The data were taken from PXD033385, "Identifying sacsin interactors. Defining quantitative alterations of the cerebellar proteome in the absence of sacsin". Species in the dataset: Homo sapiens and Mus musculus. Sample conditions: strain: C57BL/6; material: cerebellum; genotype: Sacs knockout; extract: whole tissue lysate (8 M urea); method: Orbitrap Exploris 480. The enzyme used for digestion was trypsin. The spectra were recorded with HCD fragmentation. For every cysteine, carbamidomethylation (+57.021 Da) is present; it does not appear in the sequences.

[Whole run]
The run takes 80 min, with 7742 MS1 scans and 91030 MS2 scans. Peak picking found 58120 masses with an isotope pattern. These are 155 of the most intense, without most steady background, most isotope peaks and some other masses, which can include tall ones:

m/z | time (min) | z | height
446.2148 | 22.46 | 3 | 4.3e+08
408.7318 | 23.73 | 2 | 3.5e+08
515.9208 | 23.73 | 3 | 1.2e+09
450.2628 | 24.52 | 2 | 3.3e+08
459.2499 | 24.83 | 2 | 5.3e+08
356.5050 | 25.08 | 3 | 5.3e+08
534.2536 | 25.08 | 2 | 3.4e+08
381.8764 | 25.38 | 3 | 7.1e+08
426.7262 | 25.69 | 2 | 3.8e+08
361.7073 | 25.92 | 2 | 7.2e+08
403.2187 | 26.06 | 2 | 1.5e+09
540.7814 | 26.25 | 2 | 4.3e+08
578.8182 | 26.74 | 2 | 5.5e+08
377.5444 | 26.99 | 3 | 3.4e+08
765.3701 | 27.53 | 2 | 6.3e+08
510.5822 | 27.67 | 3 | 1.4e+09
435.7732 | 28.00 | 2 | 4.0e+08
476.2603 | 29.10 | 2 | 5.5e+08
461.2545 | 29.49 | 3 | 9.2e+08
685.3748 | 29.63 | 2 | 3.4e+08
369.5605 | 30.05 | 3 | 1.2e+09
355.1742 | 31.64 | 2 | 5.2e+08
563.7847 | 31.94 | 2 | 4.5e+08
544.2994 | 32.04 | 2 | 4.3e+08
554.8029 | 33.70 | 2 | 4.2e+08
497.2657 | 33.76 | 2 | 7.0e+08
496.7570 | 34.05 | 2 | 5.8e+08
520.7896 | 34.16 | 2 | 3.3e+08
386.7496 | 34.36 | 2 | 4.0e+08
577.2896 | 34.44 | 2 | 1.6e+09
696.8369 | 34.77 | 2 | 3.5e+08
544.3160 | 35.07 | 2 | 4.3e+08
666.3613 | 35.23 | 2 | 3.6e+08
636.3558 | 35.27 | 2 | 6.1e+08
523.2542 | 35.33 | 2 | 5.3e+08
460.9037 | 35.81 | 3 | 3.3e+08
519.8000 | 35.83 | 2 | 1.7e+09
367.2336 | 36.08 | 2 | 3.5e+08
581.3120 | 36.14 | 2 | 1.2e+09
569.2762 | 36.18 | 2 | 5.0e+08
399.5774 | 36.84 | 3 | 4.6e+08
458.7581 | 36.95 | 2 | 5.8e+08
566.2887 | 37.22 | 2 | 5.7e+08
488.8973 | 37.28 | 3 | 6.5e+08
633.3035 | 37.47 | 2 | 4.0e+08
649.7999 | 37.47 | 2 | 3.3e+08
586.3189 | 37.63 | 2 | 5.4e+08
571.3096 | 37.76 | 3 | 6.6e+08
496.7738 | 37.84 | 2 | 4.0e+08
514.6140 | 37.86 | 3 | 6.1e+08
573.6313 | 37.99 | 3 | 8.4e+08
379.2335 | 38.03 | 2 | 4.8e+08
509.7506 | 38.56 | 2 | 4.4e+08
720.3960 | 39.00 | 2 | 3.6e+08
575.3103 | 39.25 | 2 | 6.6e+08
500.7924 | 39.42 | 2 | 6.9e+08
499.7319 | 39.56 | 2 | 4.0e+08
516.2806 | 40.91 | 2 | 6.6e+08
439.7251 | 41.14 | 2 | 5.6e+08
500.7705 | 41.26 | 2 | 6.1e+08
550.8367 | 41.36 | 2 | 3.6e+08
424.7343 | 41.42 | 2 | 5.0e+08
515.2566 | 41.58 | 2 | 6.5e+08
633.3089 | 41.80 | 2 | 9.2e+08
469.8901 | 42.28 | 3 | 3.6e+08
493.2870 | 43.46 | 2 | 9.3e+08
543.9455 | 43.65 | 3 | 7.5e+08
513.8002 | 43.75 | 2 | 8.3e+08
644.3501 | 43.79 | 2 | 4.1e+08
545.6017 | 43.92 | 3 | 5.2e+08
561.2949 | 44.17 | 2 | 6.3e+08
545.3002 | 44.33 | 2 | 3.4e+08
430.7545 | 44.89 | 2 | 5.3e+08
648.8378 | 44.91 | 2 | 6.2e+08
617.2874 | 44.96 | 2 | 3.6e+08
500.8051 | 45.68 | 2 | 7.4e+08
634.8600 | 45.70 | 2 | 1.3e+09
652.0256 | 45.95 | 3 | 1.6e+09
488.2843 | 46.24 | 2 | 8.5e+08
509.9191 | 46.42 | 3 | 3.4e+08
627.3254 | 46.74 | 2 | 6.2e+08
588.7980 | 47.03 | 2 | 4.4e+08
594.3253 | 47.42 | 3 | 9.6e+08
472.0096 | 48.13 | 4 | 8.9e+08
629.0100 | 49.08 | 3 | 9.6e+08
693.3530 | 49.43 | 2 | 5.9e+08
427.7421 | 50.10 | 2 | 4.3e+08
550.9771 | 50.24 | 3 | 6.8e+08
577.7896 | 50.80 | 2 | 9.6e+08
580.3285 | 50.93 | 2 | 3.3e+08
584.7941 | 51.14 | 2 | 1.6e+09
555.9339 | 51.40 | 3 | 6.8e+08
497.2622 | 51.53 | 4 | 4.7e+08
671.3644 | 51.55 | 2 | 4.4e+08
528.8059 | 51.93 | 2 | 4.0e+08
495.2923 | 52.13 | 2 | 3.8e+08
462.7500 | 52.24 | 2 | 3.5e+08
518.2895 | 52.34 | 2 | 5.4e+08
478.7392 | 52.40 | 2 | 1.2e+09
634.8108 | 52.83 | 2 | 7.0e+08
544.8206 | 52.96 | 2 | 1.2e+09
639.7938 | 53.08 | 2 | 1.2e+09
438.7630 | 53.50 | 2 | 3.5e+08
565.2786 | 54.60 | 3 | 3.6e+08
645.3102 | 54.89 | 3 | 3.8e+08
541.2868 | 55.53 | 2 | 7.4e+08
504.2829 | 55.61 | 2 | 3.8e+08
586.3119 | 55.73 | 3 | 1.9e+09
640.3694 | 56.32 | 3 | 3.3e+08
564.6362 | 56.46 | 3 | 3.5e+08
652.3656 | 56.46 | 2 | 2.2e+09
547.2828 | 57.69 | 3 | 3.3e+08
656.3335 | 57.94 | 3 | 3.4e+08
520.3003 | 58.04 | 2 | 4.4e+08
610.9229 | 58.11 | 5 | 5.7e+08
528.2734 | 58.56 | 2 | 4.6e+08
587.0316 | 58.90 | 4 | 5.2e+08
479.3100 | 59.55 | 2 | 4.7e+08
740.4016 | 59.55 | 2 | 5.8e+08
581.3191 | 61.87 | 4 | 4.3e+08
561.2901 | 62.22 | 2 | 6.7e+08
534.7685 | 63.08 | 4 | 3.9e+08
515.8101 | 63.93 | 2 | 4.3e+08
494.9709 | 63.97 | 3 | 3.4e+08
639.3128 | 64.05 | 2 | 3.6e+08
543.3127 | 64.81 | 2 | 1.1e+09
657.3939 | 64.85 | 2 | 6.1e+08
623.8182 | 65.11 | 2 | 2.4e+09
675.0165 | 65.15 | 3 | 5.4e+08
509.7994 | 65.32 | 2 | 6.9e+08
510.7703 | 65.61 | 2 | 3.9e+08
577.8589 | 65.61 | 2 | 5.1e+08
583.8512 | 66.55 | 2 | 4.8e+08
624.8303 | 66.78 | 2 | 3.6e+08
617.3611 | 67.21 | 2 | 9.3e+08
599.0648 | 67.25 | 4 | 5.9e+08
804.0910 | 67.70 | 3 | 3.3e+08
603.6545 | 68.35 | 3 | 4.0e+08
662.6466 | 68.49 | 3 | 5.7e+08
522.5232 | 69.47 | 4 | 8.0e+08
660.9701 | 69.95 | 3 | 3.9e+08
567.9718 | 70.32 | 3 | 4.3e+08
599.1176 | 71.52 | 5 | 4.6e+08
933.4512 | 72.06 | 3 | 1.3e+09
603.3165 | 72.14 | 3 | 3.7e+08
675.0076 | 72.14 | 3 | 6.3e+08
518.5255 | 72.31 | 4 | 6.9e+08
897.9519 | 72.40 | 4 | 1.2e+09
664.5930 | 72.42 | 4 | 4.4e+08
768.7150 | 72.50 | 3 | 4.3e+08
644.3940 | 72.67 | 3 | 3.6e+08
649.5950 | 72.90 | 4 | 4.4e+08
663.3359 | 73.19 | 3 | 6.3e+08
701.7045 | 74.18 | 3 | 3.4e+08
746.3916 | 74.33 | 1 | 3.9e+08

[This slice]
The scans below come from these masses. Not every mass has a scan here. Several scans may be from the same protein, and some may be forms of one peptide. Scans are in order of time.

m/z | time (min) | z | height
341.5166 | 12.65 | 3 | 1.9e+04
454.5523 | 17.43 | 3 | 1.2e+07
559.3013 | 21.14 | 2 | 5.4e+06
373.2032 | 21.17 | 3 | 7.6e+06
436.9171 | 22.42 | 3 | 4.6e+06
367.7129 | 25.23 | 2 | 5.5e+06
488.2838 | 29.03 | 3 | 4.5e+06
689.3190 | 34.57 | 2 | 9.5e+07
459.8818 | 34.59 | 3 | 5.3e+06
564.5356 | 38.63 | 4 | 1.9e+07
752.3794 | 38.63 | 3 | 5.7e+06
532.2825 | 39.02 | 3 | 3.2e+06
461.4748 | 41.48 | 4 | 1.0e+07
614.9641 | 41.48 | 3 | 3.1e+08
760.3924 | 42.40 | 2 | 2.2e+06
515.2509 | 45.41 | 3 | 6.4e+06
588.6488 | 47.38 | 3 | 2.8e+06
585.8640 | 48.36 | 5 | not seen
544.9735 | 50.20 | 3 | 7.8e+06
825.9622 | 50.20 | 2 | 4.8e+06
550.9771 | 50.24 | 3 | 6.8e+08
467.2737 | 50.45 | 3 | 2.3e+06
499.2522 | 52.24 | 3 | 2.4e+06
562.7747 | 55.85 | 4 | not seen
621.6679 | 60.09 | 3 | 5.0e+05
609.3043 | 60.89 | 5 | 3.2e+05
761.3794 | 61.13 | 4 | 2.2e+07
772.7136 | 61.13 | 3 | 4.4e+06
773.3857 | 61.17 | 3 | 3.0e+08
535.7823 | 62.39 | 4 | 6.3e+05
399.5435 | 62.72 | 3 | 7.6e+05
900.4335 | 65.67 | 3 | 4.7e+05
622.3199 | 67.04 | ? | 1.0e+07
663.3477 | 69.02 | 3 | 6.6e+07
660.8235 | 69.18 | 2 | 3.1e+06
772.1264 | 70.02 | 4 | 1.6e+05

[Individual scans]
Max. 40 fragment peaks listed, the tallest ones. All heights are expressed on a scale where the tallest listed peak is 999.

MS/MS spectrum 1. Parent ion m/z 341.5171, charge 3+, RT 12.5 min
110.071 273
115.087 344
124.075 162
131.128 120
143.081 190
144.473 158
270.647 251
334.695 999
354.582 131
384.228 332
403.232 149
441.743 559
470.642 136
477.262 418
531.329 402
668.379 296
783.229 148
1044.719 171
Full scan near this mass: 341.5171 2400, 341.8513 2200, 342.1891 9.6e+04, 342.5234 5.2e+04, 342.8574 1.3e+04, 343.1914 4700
Possible identities:
#1 [-17.0265]-QVSGHVREK (weak, 50%)
#2 another sequence or form (weak, 50%)
Source protein: Protein FAM83E (Fam83e, Q80XS7), if the peptide is right
Ions assigned:
110.071  immonium H
334.695  y5 2+
531.329  y4
668.379  y5

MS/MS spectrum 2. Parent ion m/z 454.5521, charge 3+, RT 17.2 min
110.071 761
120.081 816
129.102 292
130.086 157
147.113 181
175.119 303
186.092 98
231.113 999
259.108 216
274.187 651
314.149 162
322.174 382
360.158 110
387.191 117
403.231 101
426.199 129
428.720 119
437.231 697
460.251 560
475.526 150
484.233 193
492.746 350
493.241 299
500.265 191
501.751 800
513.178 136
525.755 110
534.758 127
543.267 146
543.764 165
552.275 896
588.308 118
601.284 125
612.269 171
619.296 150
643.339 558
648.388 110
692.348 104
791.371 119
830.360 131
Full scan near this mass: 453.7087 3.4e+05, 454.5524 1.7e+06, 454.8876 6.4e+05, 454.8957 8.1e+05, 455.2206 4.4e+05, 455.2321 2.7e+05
Possible identities:
#1 [-18.0106]-EFTEREQGEVR (moderate, 70%)
#2 another sequence or form (very weak, 30%)
Source protein: Ubiquitin carboxyl-terminal hydrolase isozyme L1 (Uchl1, Q9R0P9), if the peptide is right
Ions assigned:
120.081  immonium F
175.119  y1
231.113  a2
259.108  b2
274.187  y2
314.149  b5-H2O 2+
360.158  b3
403.231  y3
428.720  y7-NH3 2+
437.231  y7 2+
460.251  y4
492.746  y8-H2O 2+
493.241  y8-NH3 2+
501.751  y8 2+
543.267  y9-H2O 2+
543.764  y9-NH3 2+
552.275  y9 2+
588.308  y5

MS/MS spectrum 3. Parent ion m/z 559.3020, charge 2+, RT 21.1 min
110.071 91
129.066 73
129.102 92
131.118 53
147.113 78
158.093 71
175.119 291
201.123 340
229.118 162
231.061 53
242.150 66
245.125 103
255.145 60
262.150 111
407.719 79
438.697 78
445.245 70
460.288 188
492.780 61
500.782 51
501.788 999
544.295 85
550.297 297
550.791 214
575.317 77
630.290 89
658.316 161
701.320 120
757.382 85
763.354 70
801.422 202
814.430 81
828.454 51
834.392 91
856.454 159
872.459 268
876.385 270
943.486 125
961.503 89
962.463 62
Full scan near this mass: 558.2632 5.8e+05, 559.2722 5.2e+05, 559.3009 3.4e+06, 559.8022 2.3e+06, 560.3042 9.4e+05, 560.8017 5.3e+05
Possible identities:
#1 DLASRDVVSR (very strong, 99%)
Source protein: Succinate dehydrogenase [ubiquinone] flavoprotein subunit, mitochondrial (Sdha, Q8K2B3)
Ions assigned:
158.093  y1-NH3
175.119  y1
201.123  a2
229.118  b2
245.125  y2-NH3
262.150  y2
445.245  y8 2+
460.288  y4
492.780  y9-H2O 2+
501.788  y9 2+
550.297  precursor-H2O 2+
550.791  precursor-NH3 2+
575.317  y5
658.316  b6
757.382  b7
801.422  y7-NH3
828.454  a8
856.454  b8
872.459  y8-NH3
943.486  b9

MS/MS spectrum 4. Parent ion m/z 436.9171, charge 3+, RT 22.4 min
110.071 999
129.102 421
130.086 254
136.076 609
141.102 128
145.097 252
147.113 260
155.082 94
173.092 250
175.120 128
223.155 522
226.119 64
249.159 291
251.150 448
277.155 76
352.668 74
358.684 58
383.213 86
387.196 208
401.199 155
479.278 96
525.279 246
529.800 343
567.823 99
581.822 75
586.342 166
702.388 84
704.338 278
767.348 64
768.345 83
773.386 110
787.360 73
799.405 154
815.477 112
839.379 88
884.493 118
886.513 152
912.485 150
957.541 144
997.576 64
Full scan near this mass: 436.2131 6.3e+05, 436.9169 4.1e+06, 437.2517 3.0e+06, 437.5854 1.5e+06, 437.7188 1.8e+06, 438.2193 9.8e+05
Possible identities:
#1 HLTAALDRGNLK (very strong, 99%)
Source protein: Tetratricopeptide repeat protein 7B (Ttc7b, E9Q6P5)
Ions assigned:
110.071  immonium H
129.102  y1-H2O
130.086  y1-NH3
145.097  internal-TA-CO
147.113  y1
155.082  internal-TA-H2O
173.092  internal-TA
223.155  a2
251.150  b2
479.278  y9 2+
525.279  b10 2+
529.800  y10 2+
581.822  b11 2+
586.342  y11 2+
702.388  y6
815.477  y7
886.513  y8
957.541  y9

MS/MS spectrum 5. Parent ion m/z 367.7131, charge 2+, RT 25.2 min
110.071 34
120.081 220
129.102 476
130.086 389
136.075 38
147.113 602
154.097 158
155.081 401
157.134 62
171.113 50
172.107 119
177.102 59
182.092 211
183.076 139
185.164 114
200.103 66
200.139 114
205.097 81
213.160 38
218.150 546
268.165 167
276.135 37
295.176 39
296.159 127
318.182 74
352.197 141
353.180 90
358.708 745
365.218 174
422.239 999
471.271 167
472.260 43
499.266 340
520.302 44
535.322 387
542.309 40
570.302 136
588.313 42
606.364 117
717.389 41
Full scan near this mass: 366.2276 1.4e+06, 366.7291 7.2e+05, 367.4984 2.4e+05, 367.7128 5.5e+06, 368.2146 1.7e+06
Possible identities:
#1 QALGFAK (very strong, 99%)
Source protein: Long-chain-fatty-acid--CoA ligase ACSBG1 (Acsbg1, Q99PU5) (or a close relative)
Ions assigned:
120.081  immonium F
129.102  y1-H2O
130.086  y1-NH3
147.113  y1
171.113  internal-LG
172.107  a2
177.102  internal-GF-CO
182.092  b2-H2O
183.076  b2-NH3
200.103  b2
200.139  y2-H2O
205.097  internal-GF
218.150  y2
268.165  y5 2+
276.135  internal-GFA
295.176  b3-H2O
296.159  b3-NH3
318.182  internal-LGF
352.197  b4-H2O
353.180  b4-NH3
358.708  precursor-H2O 2+
365.218  y3
422.239  y4
499.266  b5-H2O
535.322  y5
570.302  b6-H2O
588.313  b6
606.364  y6

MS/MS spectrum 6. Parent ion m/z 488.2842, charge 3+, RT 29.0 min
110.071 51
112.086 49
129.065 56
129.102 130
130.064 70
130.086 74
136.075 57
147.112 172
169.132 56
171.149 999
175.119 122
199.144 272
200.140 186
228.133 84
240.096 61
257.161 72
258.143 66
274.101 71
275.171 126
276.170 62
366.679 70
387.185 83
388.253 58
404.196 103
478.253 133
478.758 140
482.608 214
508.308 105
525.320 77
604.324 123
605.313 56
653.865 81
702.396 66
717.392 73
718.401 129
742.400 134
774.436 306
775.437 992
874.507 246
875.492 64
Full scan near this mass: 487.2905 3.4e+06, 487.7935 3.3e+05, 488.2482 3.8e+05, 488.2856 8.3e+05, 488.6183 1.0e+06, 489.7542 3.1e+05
Possible identities:
#1 RVVGWSGPVPRPR (strong, 90%)
Source protein: Host cell factor 1 (Hcfc1, Q61191)
Ions assigned:
112.086  immonium R-NH3
175.119  y1
482.608  precursor-NH3 3+
508.308  y4-NH3
525.320  y4
653.865  y12 2+
742.400  b7

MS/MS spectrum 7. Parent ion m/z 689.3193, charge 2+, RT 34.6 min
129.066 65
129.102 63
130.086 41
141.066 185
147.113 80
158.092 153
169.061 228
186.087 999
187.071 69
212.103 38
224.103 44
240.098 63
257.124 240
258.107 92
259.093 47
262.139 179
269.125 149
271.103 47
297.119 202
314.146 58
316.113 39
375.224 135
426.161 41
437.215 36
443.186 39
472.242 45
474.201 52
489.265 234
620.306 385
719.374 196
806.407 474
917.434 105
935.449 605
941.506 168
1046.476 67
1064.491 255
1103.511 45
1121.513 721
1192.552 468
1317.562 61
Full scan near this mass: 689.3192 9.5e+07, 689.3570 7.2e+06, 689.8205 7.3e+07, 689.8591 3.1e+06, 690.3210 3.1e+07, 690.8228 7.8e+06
Possible identities:
#1 ANAGEESVMNLDK (very strong, 99%)
Source protein: Succinate dehydrogenase [ubiquinone] flavoprotein subunit, mitochondrial (Sdha, Q8K2B3)
Ions assigned:
129.066  internal-AG
129.102  y1-H2O
130.086  y1-NH3
147.113  y1
158.092  a2
169.061  b2-NH3
186.087  b2
187.071  internal-GE
240.098  b3-NH3
257.124  b3
258.107  internal-AGE
259.093  internal-EE
262.139  y2
297.119  b4-NH3
314.146  b4
316.113  internal-GEE
375.224  y3
426.161  b5-NH3
443.186  b5
472.242  y4-NH3
474.201  internal-MNLD
489.265  y4
620.306  y5
719.374  y6
806.407  y7
917.434  y8-H2O
935.449  y8
1046.476  y9-H2O
1064.491  y9
1103.511  y10-H2O
1121.513  y10
1192.552  y11

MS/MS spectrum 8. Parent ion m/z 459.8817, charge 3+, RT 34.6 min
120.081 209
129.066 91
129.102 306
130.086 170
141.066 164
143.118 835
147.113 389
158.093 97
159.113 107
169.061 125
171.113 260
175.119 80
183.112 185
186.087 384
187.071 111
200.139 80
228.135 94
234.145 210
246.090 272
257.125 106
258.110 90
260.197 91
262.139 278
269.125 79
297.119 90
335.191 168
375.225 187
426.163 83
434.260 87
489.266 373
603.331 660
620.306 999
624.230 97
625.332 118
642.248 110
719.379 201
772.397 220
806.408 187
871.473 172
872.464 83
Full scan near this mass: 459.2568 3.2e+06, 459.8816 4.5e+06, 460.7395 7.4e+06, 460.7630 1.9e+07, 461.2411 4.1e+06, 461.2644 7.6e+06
The same neutral mass as scan 7, in a different charge state and at about the same time. The peaks in common include scan 7's b3, y1, y2, y3, y4, y5, y6 and y7.
Possible identities:
#1 ANAGEESVMNLDK (very strong, 99%)
Source protein: Succinate dehydrogenase [ubiquinone] flavoprotein subunit, mitochondrial (Sdha, Q8K2B3)
Ions assigned:
129.066  internal-AG
129.102  y1-H2O
130.086  y1-NH3
147.113  y1
158.093  a2
169.061  b2-NH3
186.087  b2
187.071  internal-GE
200.139  internal-NL-CO
228.135  internal-NL
246.090  internal-MN
257.125  b3
258.110  internal-AGE
262.139  y2
297.119  b4-NH3
375.225  y3
426.163  b5-NH3
489.266  y4
620.306  y5
719.379  y6
806.408  y7

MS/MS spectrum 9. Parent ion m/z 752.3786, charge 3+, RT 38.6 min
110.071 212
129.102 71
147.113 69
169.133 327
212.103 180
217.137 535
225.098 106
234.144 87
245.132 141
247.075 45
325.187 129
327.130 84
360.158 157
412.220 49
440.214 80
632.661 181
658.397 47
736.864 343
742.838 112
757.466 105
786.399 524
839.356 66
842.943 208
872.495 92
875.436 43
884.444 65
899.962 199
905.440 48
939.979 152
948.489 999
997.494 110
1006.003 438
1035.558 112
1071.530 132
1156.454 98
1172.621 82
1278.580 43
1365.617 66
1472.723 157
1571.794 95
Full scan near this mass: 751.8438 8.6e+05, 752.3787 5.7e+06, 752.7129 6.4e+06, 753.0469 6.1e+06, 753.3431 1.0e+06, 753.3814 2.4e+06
Possible identities:
#1 IMDPNIVGNEHYDVARGVQK (very strong, 99%)
Source protein: ATP synthase F(1) complex catalytic subunit beta, mitochondrial (Atp5f1b, P56480)
Ions assigned:
110.071  immonium H
129.102  y1-H2O
147.113  y1
212.103  internal-PN
217.137  a2
245.132  b2
247.075  internal-MD
325.187  internal-PNI
327.130  internal-DPN
360.158  b3
440.214  internal-DPNI
632.661  y17 3+
658.397  y6
736.864  y13 2+
757.466  y7
786.399  y14 2+
842.943  y15 2+
872.495  y8
899.962  y16 2+
939.979  y17-NH3 2+
948.489  y17 2+
997.494  y18-NH3 2+
1006.003  y18 2+
1035.558  y9
1071.530  y19 2+
1172.621  y10
1365.617  b12-H2O
1472.723  y13
1571.794  y14

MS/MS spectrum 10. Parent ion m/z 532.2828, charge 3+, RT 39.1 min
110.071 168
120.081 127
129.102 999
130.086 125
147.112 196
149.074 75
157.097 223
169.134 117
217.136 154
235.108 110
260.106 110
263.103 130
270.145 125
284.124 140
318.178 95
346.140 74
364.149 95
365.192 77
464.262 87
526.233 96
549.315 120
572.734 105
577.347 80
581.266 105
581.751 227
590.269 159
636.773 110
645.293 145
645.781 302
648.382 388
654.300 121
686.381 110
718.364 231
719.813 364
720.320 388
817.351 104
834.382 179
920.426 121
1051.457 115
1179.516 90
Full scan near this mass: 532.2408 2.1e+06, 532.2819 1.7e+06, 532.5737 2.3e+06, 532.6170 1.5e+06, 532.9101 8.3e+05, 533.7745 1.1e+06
Possible identities:
#1 VGHAVLAINGMDVNGK (very strong, 99%)
Source protein: Trafficking protein particle complex subunit 4 (Trappc4, Q9ES56)
Ions assigned:
110.071  immonium H
129.102  a2
130.086  y1-NH3
147.112  y1
157.097  b2
318.178  y3
365.192  b4
464.262  b5
577.347  b6
645.293  y6-H2O
648.382  b7
817.351  y8-NH3
834.382  y8

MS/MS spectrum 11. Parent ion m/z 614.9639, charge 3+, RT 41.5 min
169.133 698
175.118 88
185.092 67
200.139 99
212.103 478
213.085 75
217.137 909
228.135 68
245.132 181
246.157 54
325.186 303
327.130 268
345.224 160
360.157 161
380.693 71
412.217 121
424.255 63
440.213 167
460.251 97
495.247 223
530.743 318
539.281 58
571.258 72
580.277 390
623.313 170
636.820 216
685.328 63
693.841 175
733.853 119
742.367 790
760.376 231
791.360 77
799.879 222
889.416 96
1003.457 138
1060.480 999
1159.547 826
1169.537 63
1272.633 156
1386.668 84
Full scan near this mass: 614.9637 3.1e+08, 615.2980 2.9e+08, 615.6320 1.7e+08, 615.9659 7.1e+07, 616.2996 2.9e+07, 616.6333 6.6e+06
Relative to scan 9, this peptide measures about 412.24 Da lighter. Recurring here: that scan's b2 and b3. Shifted by that mass: that scan's y6 to 246.157 (y2 here), y7 to 345.224 (y3 here), y8 to 460.251 (y4 here), y9 to 623.313 (y5 here), y10 to 760.376 (y6 here).
Possible identities:
#1 IMDPNIVGNEHYDVAR (very strong, 99%)
Source protein: ATP synthase F(1) complex catalytic subunit beta, mitochondrial (Atp5f1b, P56480)
Ions assigned:
175.118  y1
185.092  internal-DP-CO
200.139  internal-NI-CO
212.103  internal-PN
213.085  internal-DP
217.137  a2
228.135  internal-NI
245.132  b2
246.157  y2
325.186  internal-PNI
327.130  internal-DPN
345.224  y3
360.157  b3
380.693  y6 2+
424.255  internal-PNIV
440.213  internal-DPNI
460.251  y4
495.247  y13 3+
530.743  y9 2+
571.258  b5
580.277  y10 2+
623.313  y5
636.820  y11 2+
685.328  y12-NH3 2+
693.841  y12 2+
733.853  y13-NH3 2+
742.367  y13 2+
760.376  y6
791.360  y14-NH3 2+
799.879  y14 2+
889.416  y7
1003.457  y8
1060.480  y9
1159.547  y10
1272.633  y11
1386.668  y12

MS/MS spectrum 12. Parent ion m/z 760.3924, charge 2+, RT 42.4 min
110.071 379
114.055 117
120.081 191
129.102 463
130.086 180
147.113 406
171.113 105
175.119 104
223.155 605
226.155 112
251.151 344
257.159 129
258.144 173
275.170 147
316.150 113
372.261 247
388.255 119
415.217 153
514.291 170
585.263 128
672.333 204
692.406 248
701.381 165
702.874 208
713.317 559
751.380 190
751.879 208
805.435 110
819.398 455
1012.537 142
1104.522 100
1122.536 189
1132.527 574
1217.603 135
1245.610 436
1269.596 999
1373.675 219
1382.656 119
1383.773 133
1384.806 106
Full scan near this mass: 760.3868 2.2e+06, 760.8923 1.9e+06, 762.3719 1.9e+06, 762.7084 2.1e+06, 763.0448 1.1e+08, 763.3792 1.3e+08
Possible identities:
#1 DRGLTEFPSELQK (very strong, 99%)
Source protein: Leucine-rich repeat-containing protein 57 (Lrrc57, Q9D1G5)
Ions assigned:
120.081  immonium F
129.102  y1-H2O
130.086  y1-NH3
147.113  y1
257.159  y2-H2O
258.144  y2-NH3
275.170  y2
388.255  y3
672.333  b6
701.381  y6
702.874  y12 2+
751.380  precursor-H2O 2+
751.879  precursor-NH3 2+
819.398  b7
1132.527  b10
1245.610  b11
1373.675  b12

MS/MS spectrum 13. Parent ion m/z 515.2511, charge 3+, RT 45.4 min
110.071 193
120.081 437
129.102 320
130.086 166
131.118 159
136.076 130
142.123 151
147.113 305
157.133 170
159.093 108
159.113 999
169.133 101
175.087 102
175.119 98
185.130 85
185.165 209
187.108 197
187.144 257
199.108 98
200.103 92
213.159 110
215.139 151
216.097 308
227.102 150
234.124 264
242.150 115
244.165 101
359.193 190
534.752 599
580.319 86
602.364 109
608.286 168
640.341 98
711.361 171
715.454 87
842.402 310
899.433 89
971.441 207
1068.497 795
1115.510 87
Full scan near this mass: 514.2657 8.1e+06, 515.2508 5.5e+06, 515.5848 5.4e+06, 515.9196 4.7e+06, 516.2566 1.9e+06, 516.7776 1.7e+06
Possible identities:
#1 LTNFPEMMNRYK (very strong, 99%)
Source protein: COP9 signalosome complex subunit 2 (Cops2, P61202)
Ions assigned:
120.081  immonium F
129.102  y1-H2O
130.086  y1-NH3
136.076  immonium Y
147.113  y1
187.144  a2
199.108  internal-PE-CO
215.139  b2
216.097  internal-TN
227.102  internal-PE
534.752  y8 2+
580.319  y4
608.286  y9 2+
711.361  y5
842.402  y6
971.441  y7
1068.497  y8

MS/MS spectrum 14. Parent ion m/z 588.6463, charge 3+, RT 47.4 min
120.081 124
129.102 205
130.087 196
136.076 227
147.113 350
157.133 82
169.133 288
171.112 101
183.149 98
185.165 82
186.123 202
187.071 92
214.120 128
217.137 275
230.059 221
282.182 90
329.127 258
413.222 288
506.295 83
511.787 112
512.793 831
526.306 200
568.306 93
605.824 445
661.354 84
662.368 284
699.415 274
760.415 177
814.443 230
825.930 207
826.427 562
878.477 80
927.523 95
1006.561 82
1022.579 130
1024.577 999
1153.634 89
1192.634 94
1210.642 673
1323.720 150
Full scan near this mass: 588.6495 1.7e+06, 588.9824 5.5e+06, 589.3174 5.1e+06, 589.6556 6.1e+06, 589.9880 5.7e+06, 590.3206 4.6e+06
Possible identities:
#1 IMN[-17.0265]VIGEPIDERGPIK (weak, 40%)
#2 another sequence or form (weak, 60%)
Source protein: ATP synthase F(1) complex catalytic subunit beta, mitochondrial (Atp5f1b, P56480), if the peptide is right
Ions assigned:
129.102  y1-H2O
130.087  y1-NH3
147.113  y1
171.112  internal-IG
187.071  internal-GE
217.137  a2
512.793  y9 2+
568.306  y10-H2O 2+
605.824  y11 2+
662.368  y12 2+
699.415  y6
760.415  y14 2+
814.443  y7
825.930  y15 2+
927.523  y8
1006.561  y9-H2O
1024.577  y9
1192.634  y11-H2O
1210.642  y11
1323.720  y12

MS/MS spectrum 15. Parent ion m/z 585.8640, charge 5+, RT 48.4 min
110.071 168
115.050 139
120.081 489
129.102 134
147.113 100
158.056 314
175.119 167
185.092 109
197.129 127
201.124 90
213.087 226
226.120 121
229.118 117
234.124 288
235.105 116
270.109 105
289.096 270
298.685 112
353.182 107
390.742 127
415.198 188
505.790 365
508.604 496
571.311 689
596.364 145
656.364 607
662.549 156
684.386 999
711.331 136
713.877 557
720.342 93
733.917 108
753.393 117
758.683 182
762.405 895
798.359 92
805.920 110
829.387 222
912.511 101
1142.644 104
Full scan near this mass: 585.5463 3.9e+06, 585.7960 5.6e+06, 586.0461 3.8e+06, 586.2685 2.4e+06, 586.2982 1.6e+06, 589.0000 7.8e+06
Possible identities:
#1 NFQDFDCQEHDIETPHGMVHVTIR (weak, 60%)
#2 another sequence or form (weak, 40%)
Source protein: Protein NDRG3 (Ndrg3, Q9QYF9), if the peptide is right
Ions assigned:
110.071  immonium H
120.081  immonium F
175.119  y1
234.124  a2
720.342  y18 3+
758.683  y19 3+
912.511  y8

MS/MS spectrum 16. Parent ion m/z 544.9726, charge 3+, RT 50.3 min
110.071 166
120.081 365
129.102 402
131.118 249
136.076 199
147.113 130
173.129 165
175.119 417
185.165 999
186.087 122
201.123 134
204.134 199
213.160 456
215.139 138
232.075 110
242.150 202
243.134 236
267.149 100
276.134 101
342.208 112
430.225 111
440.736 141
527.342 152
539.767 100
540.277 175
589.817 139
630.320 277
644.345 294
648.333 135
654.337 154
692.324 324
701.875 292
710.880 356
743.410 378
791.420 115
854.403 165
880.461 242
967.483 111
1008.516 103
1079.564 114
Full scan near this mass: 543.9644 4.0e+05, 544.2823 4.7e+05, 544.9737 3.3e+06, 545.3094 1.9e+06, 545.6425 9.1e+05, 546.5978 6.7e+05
Possible identities:
#1 LVLEVAQHLGEST[-18.0106]VR (weak, 45%)
#2 LVLEVAQHLGES[-18.0106]TVR (very weak, 25%)
#3 LVLEVAQHLGE[-18.0106]STVR (very weak, 20%)
Source protein: ATP synthase F(1) complex catalytic subunit beta, mitochondrial (Atp5f1b, P56480)
Ions assigned (top candidate):
110.071  immonium H
175.119  y1
185.165  a2
213.160  b2
215.139  internal-LE-CO
243.134  internal-LE
440.736  y8 2+
540.277  y10 2+
589.817  y11 2+
630.320  y6
654.337  y12 2+
701.875  y13-H2O 2+
710.880  y13 2+
743.410  y7
880.461  y8
1008.516  y9
1079.564  y10

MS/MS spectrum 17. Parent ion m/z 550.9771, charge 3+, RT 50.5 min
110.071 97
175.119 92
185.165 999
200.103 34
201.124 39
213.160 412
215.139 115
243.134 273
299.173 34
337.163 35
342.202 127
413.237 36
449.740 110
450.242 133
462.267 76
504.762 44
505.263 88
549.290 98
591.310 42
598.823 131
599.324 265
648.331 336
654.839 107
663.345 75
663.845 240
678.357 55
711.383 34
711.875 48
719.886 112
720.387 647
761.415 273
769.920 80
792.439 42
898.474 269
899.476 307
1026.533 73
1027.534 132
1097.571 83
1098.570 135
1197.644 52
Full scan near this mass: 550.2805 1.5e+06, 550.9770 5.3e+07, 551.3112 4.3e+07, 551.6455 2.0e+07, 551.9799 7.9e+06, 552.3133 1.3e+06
Possible identities:
#1 LVLEVAQHLGESTVR (very strong, 99%)
Source protein: ATP synthase F(1) complex catalytic subunit beta, mitochondrial (Atp5f1b, P56480)
Ions assigned:
110.071  immonium H
175.119  y1
185.165  a2
200.103  internal-AQ
201.124  internal-TV
213.160  b2
215.139  internal-LE-CO
243.134  internal-LE
299.173  internal-VAQ
337.163  internal-AQH
342.202  internal-VLE
413.237  internal-LEVA
449.740  y8 2+
450.242  internal-AQHL
462.267  y4
504.762  y9-H2O 2+
549.290  y10 2+
591.310  y5
598.823  y11 2+
648.331  y6
663.345  y12 2+
719.886  y13 2+
761.415  y7
898.474  y8
899.476  y8 isotope
1026.533  y9
1097.571  y10

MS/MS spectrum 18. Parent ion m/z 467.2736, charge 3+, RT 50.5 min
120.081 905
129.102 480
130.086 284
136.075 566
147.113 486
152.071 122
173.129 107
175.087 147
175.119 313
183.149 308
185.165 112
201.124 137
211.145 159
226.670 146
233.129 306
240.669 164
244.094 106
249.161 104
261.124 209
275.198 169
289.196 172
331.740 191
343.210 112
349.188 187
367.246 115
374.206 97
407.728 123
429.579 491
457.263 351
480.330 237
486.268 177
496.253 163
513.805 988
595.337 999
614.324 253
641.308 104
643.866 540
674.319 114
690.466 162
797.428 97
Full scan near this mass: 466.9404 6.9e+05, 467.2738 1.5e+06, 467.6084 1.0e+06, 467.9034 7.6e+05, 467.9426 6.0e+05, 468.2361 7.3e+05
Possible identities:
#1 LPYLVELSPGRR (very strong, 99%)
Source protein: Afadin (Afdn, Q9QZQ1)
Ions assigned:
136.075  immonium Y
173.129  internal-LS-CO
175.119  y1
183.149  a2
201.124  internal-LS
211.145  b2
233.129  internal-PY-CO
261.124  internal-PY
343.210  y6 2+
374.206  b3
407.728  y7 2+
429.579  y11 3+
457.263  y8 2+
513.805  y9 2+
595.337  y10 2+
643.866  y11 2+
797.428  y7-NH3

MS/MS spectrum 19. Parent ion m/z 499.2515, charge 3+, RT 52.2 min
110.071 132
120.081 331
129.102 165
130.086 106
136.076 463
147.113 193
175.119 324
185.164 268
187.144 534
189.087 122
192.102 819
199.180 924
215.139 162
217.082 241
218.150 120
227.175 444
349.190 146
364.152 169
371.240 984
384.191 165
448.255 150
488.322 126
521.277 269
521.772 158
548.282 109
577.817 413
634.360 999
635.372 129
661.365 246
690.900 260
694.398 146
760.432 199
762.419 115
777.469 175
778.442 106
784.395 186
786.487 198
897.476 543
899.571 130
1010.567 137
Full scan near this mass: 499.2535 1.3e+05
Possible identities:
#1 SEFLQESNLVMAK (strong, 90%)
Source protein: Tetratricopeptide repeat protein 7B (Ttc7b, E9Q6P5)
Ions assigned:
120.081  immonium F
129.102  y1-H2O
130.086  y1-NH3
147.113  y1
189.087  a2
217.082  b2
218.150  y2
349.190  y3
364.152  b3
448.255  y4
762.419  y7

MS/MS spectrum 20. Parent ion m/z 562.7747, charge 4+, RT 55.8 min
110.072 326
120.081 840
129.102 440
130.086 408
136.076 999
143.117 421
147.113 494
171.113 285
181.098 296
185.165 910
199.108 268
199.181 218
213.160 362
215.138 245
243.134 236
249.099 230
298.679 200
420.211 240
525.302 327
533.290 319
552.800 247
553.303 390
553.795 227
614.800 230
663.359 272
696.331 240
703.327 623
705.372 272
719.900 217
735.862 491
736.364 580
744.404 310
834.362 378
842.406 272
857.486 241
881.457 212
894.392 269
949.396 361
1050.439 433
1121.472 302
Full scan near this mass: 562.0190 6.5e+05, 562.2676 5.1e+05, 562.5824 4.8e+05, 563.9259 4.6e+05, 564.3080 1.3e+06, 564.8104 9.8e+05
Possible identities:
#1 IPSAVGYQPTLATDMGT[-18.0106]MQER (very weak, 25%)
#2 IPSAVGYQPTLATDMGTMQE[-18.0106]R (very weak, 10%)
#3 another sequence or form (moderate, 65%)
Source protein: ATP synthase F(1) complex catalytic subunit beta, mitochondrial (Atp5f1b, P56480), if the peptide is right
Ions assigned (top candidate):
136.076  immonium Y
525.302  b6
703.327  y6
834.362  y7
949.396  y8
1050.439  y9
1121.472  y10

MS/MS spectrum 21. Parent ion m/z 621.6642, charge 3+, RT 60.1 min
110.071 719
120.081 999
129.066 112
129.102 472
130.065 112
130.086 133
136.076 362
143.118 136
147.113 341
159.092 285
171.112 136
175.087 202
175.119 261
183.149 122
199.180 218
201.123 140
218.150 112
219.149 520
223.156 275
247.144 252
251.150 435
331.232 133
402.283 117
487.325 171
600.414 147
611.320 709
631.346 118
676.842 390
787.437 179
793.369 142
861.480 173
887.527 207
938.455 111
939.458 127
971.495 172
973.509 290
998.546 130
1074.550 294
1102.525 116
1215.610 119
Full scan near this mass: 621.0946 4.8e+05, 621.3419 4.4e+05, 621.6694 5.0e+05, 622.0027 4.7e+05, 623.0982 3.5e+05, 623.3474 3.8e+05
Possible identities:
#1 FVLINW[+15.9949]TGEGVNDVRK (very weak, 35%)
#2 another sequence or form (moderate, 65%)
Source protein: Drebrin-like protein (Dbnl, Q62418), if the peptide is right
Ions assigned:
120.081  immonium F
129.102  y1-H2O
130.086  y1-NH3
147.113  y1
159.092  immonium W
219.149  a2
247.144  b2
402.283  y3
631.346  y5
787.437  y7
973.509  y9
1074.550  y10
1215.610  b11-NH3

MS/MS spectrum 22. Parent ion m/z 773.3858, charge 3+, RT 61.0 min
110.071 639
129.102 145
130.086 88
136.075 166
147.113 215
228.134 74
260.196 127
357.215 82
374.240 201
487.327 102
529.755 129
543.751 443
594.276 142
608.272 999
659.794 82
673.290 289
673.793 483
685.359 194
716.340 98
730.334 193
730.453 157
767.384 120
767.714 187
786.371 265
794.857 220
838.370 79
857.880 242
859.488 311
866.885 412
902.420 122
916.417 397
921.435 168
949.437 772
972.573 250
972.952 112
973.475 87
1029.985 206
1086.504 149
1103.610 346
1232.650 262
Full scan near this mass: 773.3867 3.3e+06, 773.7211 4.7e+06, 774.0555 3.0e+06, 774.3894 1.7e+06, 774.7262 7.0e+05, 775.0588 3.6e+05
Possible identities:
#1 TREGNDLYHEMIESGVINLK (very strong, 99%)
Source protein: ATP synthase F(1) complex catalytic subunit beta, mitochondrial (Atp5f1b, P56480)
Ions assigned:
110.071  immonium H
129.102  y1-H2O
130.086  y1-NH3
136.075  immonium Y
147.113  y1
228.134  internal-IN
260.196  y2
357.215  y3-NH3
374.240  y3
487.327  y4
543.751  b9 2+
608.272  b10 2+
673.290  b6
673.793  b11 2+
685.359  y12 2+
730.334  b12 2+
730.453  y7
767.384  precursor-H2O 3+
767.714  precursor-NH3 3+
786.371  b7
794.857  b13 2+
838.370  b14 2+
857.880  b15-H2O 2+
859.488  y8
866.885  b15 2+
916.417  b16 2+
921.435  a8
949.437  b8
972.573  y9
972.952  b17 2+
1029.985  b18 2+
1086.504  b9
1103.610  y10
1232.650  y11

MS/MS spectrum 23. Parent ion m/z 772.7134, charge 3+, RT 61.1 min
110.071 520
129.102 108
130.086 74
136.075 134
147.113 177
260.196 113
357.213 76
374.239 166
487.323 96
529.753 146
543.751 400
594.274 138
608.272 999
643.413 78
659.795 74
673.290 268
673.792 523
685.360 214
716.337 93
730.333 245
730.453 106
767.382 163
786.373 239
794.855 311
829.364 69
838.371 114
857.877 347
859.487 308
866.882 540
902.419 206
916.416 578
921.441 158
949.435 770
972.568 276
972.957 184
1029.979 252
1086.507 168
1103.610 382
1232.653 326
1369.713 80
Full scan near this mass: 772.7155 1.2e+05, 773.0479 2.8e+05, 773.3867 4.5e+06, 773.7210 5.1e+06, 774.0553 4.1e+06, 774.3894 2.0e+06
Compared with scan 22, the neutral mass is about 2.02 Da lighter. Shared peaks include that scan's b8, b9 2+, y1, y2, y3, y4, y8 and y9.
Possible identities:
#1 TREGNDLYHE[-18.0106]M[+15.9949]IESGVINLK (strong, 85%)
#2 another sequence or form (very weak, 15%)
Source protein: ATP synthase F(1) complex catalytic subunit beta, mitochondrial (Atp5f1b, P56480)
Ions assigned:
110.071  immonium H
129.102  y1-H2O
130.086  y1-NH3
136.075  immonium Y
147.113  y1
260.196  y2
357.213  y3-NH3
374.239  y3
487.323  y4
543.751  b9 2+
643.413  y6
673.290  b6
786.373  b7
859.487  y8
921.441  a8
949.435  b8
972.568  y9

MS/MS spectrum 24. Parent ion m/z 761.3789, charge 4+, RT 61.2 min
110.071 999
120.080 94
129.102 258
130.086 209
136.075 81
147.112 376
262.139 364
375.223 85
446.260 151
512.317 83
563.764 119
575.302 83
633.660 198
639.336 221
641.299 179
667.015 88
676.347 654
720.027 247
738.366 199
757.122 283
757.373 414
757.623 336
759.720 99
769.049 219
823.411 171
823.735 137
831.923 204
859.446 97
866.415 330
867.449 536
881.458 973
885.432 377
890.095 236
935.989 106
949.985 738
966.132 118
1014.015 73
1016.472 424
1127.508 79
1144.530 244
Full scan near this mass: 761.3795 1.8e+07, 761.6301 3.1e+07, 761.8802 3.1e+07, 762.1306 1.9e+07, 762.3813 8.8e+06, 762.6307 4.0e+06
Possible identities:
#1 LRLEPFCTQRPYTVHQMFYEALDK (very strong, 99%)
Source protein: Long-chain-fatty-acid--CoA ligase ACSBG1 (Acsbg1, Q99PU5)
Ions assigned:
110.071  immonium H
120.080  immonium F
129.102  y1-H2O
130.086  y1-NH3
136.075  immonium Y
147.112  y1
262.139  y2
375.223  y3
446.260  y4
512.317  b4
563.764  y9-H2O 2+
575.302  y5
633.660  b15 3+
641.299  y10 2+
676.347  b16 3+
720.027  b17 3+
738.366  y6
757.122  precursor-NH3 4+
757.373  precursor-NH3 4+ isotope
757.623  precursor-NH3 4+ 2nd isotope
769.049  b18 3+
831.923  b13 2+
866.415  b20 3+
881.458  b14 2+
885.432  y7
890.095  b21 3+
949.985  b15 2+
966.132  b23 3+
1014.015  b16 2+
1016.472  y8
1127.508  y9-NH3
1144.530  y9

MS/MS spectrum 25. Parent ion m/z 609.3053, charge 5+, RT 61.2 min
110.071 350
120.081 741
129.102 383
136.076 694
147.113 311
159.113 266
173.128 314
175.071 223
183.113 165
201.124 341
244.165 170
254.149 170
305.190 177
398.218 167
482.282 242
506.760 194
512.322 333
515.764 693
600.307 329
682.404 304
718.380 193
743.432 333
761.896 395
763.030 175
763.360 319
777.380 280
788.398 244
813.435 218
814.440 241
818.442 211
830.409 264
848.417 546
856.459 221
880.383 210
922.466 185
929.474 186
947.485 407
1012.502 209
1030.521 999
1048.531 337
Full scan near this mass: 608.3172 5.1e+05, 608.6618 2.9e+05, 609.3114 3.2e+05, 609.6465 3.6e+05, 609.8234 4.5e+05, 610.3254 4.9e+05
Possible identities:
#1 LRLEPFCTQRPYTVHQMFYEALDK (weak, 60%)
#2 another sequence or form (weak, 40%)
Source protein: Long-chain-fatty-acid--CoA ligase ACSBG1 (Acsbg1, Q99PU5), if the peptide is right
Ions assigned:
110.071  immonium H
120.081  immonium F
129.102  y1-H2O
136.076  immonium Y
147.113  y1
305.190  b5 2+
512.322  b4
763.030  y18 3+
763.360  y18 3+ isotope

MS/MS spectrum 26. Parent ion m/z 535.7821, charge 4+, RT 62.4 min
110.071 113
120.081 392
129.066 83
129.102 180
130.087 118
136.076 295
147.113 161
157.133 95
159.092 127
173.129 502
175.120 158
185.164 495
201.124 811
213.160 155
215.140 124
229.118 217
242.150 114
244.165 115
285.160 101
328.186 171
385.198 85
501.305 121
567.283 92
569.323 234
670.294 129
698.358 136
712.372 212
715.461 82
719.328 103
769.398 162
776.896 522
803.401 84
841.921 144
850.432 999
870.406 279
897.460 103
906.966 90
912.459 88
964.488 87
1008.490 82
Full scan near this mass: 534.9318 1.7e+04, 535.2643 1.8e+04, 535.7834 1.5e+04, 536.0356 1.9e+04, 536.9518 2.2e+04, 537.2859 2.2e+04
Possible identities:
#1 VLDIFEQRLEQAESGLHR (very strong, 99%)
Source protein: Rho guanine nucleotide exchange factor 40 (Arhgef40, Q3UPH7)
Ions assigned:
110.071  immonium H
120.081  immonium F
175.120  y1
185.164  a2
201.124  internal-LD-CO
213.160  b2
229.118  internal-LD
285.160  y5 2+
328.186  b3
385.198  y7 2+
567.283  y14 3+
569.323  y5
698.358  y6
712.372  y12 2+
769.398  y7
776.896  y13 2+
841.921  y14-NH3 2+
850.432  y14 2+
897.460  y8
906.966  y15 2+
964.488  y16 2+
1008.490  y9-H2O

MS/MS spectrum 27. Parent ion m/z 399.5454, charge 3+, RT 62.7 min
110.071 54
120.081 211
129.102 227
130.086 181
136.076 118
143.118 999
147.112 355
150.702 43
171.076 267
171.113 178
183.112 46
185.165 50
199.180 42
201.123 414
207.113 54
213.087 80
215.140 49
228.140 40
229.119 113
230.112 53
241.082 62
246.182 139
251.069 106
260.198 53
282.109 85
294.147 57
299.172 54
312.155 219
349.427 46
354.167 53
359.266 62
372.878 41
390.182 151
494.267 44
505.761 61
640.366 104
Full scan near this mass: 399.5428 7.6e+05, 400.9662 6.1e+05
Possible identities: unidentified

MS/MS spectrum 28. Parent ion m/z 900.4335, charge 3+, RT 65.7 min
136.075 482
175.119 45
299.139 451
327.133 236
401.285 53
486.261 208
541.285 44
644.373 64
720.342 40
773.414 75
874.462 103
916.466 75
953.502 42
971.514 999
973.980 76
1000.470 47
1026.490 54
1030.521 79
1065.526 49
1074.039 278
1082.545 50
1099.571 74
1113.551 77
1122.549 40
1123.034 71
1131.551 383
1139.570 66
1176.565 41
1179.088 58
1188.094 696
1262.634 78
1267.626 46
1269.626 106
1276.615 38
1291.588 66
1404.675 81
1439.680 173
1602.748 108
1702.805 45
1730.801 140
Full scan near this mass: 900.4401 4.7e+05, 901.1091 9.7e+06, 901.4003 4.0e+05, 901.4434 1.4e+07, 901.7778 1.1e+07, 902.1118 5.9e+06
Possible identities: no confident match

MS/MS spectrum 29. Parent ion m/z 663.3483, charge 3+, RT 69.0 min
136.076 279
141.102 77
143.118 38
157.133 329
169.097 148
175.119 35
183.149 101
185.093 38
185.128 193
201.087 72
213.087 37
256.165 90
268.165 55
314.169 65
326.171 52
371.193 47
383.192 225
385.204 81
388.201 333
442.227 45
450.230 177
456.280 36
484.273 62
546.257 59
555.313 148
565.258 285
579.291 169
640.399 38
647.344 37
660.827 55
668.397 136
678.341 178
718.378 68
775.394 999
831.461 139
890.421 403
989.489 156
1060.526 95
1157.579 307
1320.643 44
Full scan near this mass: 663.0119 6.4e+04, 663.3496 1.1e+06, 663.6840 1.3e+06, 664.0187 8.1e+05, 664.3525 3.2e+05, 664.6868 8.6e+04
Possible identities:
#1 AIAELGIYPAVDPLDSTSR (very strong, 99%)
Source protein: ATP synthase F(1) complex catalytic subunit beta, mitochondrial (Atp5f1b, P56480)
Ions assigned:
136.076  immonium Y
141.102  internal-PA-CO
157.133  a2
169.097  internal-PA
175.119  y1
185.093  internal-DP-CO
185.128  b2
201.087  internal-AE
213.087  internal-DP
256.165  b3
268.165  internal-PAV
314.169  internal-IAE
326.171  internal-DPL
371.193  internal-AELG
383.192  internal-PAVD
385.204  b4
388.201  y7 2+
450.230  y4
555.313  b6
565.258  y5
579.291  y11 2+
640.399  a7
660.827  y12 2+
668.397  b7
678.341  y6
775.394  y7
831.461  b8
890.421  y8
989.489  y9
1060.526  y10
1157.579  y11
1320.643  y12

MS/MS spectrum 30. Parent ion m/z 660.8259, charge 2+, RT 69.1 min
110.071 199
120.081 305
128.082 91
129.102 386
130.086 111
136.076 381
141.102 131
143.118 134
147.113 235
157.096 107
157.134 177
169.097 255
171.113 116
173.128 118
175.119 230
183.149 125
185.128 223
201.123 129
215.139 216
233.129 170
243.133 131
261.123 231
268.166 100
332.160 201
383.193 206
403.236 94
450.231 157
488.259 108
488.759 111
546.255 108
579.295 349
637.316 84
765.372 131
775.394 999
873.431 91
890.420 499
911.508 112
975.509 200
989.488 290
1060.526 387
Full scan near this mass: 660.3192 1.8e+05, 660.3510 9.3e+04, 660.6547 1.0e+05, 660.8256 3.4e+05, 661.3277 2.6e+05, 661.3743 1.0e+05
Compared with scan 29, this peptide measures about 667.39 Da lighter. Shared peaks include that scan's y1, y4, y7, y8, y9, y10 and y11 2+.
Possible identities:
#1 YPAVDPLDSTSR (very strong, 99%)
Source protein: ATP synthase F(1) complex catalytic subunit beta, mitochondrial (Atp5f1b, P56480)
Ions assigned:
136.076  immonium Y
141.102  internal-PA-CO
143.118  internal-AV-CO
169.097  internal-PA
171.113  internal-AV
175.119  y1
233.129  a2
261.123  b2
268.166  internal-PAV
332.160  b3
383.193  internal-PAVD
450.231  y4
546.255  b5
579.295  y11 2+
775.394  y7
890.420  y8
989.488  y9
1060.526  y10

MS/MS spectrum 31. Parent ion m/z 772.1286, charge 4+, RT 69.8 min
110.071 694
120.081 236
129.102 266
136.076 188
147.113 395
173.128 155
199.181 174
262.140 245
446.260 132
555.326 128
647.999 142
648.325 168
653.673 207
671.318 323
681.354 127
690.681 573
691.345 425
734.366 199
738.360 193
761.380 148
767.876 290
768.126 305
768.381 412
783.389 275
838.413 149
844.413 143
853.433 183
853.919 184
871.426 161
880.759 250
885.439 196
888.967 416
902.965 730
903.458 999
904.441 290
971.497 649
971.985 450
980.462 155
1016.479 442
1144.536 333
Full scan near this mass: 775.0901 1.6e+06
Compared with scan 24, the neutral mass is about 43.00 Da heavier. Shared peaks include scan 24's y1, y2, y4, y6, y7, y8 and y9. Moved by the same mass, divided by the ion's charge: that scan's b4 to 555.326, b13 2+ to 853.433, b14 2+ to 902.965, b15 2+ to 971.497, b15 3+ to 647.999.
Possible identities:
#1 [+43.0058]-LRLEPFCTQRPYTVHQMFYEALDK (moderate, 70%)
#2 another sequence or form (very weak, 30%)
Source protein: Long-chain-fatty-acid--CoA ligase ACSBG1 (Acsbg1, Q99PU5), if the peptide is right
Ions assigned:
110.071  immonium H
120.081  immonium F
129.102  a1
136.076  immonium Y
147.113  y1
262.140  y2
446.260  y4
555.326  b4
647.999  b15 3+
690.681  b16 3+
734.366  b17 3+
738.360  y6
767.876  precursor-NH3 4+
768.126  precursor-NH3 4+ isotope
768.381  precursor-NH3 4+ 2nd isotope
783.389  b18 3+
844.413  y20 3+
853.433  b13 2+
871.426  y14 2+
880.759  b20 3+
885.439  y7
902.965  b14 2+
904.441  b21 3+
971.497  b15 2+
980.462  b23 3+
1016.479  y8
1144.536  y9

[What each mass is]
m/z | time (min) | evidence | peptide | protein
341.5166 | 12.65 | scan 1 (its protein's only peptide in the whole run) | [-17.0265]-QVSGHVREK (uncertain) | Fam83e, if the peptide is right (rests on one peptide)
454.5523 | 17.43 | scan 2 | [-18.0106]-EFTEREQGEVR (uncertain) | Uchl1, if the peptide is right
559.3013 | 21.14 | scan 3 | DLASRDVVSR | Sdha
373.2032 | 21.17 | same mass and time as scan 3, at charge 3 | DLASRDVVSR | Sdha
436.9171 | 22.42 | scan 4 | HLTAALDRGNLK | Ttc7b
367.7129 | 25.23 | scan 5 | QALGFAK | Acsbg1 (or a close relative)
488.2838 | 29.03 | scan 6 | RVVGWSGPVPRPR | Hcfc1
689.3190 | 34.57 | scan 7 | ANAGEESVMNLDK | Sdha
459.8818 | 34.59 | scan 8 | ANAGEESVMNLDK | Sdha
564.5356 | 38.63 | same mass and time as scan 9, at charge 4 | IMDPNIVGNEHYDVARGVQK | Atp5f1b
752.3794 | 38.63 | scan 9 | IMDPNIVGNEHYDVARGVQK | Atp5f1b
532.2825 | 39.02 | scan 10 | VGHAVLAINGMDVNGK | Trappc4
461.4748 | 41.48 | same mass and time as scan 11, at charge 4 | IMDPNIVGNEHYDVAR | Atp5f1b
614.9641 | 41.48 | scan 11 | IMDPNIVGNEHYDVAR | Atp5f1b
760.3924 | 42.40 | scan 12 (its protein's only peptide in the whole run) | DRGLTEFPSELQK | Lrrc57 (rests on one peptide)
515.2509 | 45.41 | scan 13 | LTNFPEMMNRYK | Cops2
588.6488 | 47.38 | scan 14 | IMN[-17.0265]VIGEPIDERGPIK (only a guess) | Atp5f1b, if the peptide is right
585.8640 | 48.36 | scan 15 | NFQDFDCQEHDIETPHGMVHVTIR (uncertain) | Ndrg3, if the peptide is right
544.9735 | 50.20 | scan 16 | LVLEVAQHLGEST[-18.0106]VR (site uncertain) | Atp5f1b
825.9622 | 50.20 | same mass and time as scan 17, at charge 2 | LVLEVAQHLGESTVR | Atp5f1b
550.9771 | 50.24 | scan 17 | LVLEVAQHLGESTVR | Atp5f1b
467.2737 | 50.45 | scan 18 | LPYLVELSPGRR | Afdn
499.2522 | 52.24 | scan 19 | SEFLQESNLVMAK | Ttc7b
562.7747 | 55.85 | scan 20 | IPSAVGYQPTLATDMGT[-18.0106]MQER (only a guess) | Atp5f1b, if the peptide is right
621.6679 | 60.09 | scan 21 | FVLINW[+15.9949]TGEGVNDVRK (only a guess) | Dbnl, if the peptide is right
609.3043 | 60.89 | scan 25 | LRLEPFCTQRPYTVHQMFYEALDK (uncertain) | Acsbg1, if the peptide is right
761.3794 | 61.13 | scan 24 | LRLEPFCTQRPYTVHQMFYEALDK | Acsbg1
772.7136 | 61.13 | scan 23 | TREGNDLYHE[-18.0106]M[+15.9949]IESGVINLK | Atp5f1b
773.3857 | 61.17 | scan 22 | TREGNDLYHEMIESGVINLK | Atp5f1b
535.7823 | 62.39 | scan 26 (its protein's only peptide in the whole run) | VLDIFEQRLEQAESGLHR | Arhgef40 (rests on one peptide)
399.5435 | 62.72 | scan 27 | unassigned | -
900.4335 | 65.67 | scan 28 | unassigned | -
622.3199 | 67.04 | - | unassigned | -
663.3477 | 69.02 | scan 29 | AIAELGIYPAVDPLDSTSR | Atp5f1b
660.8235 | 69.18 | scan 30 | YPAVDPLDSTSR | Atp5f1b
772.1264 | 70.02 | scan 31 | [+43.0058]-LRLEPFCTQRPYTVHQMFYEALDK (uncertain) | Acsbg1, if the peptide is right

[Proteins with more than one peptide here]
- Scans 3, 7 and 8: 2 peptides of Succinate dehydrogenase [ubiquinone] flavoprotein subunit, mitochondrial (Sdha, Q8K2B3). These scans cover residues 336-345 and 486-498 of its 664 residues.
- Scans 4 and 19: 2 peptides of Tetratricopeptide repeat protein 7B (Ttc7b, E9Q6P5). These scans cover residues 81-105 of its 843 residues.
- Scans 5 and 24: 2 peptides of Long-chain-fatty-acid--CoA ligase ACSBG1 (Acsbg1, Q99PU5). These scans cover residues 89-112 and 435-441 of its 721 residues. 1 of the peptides could also come from a close relative. Scans 25 and 31 may belong here too.
- Scans 9, 11, 16, 17, 22, 23, 29 and 30: 6 peptides of ATP synthase F(1) complex catalytic subunit beta, mitochondrial (Atp5f1b, P56480). These scans cover residues 95-109, 240-259 and 388-426 of its 529 residues. Scans 14 and 20 may belong here too.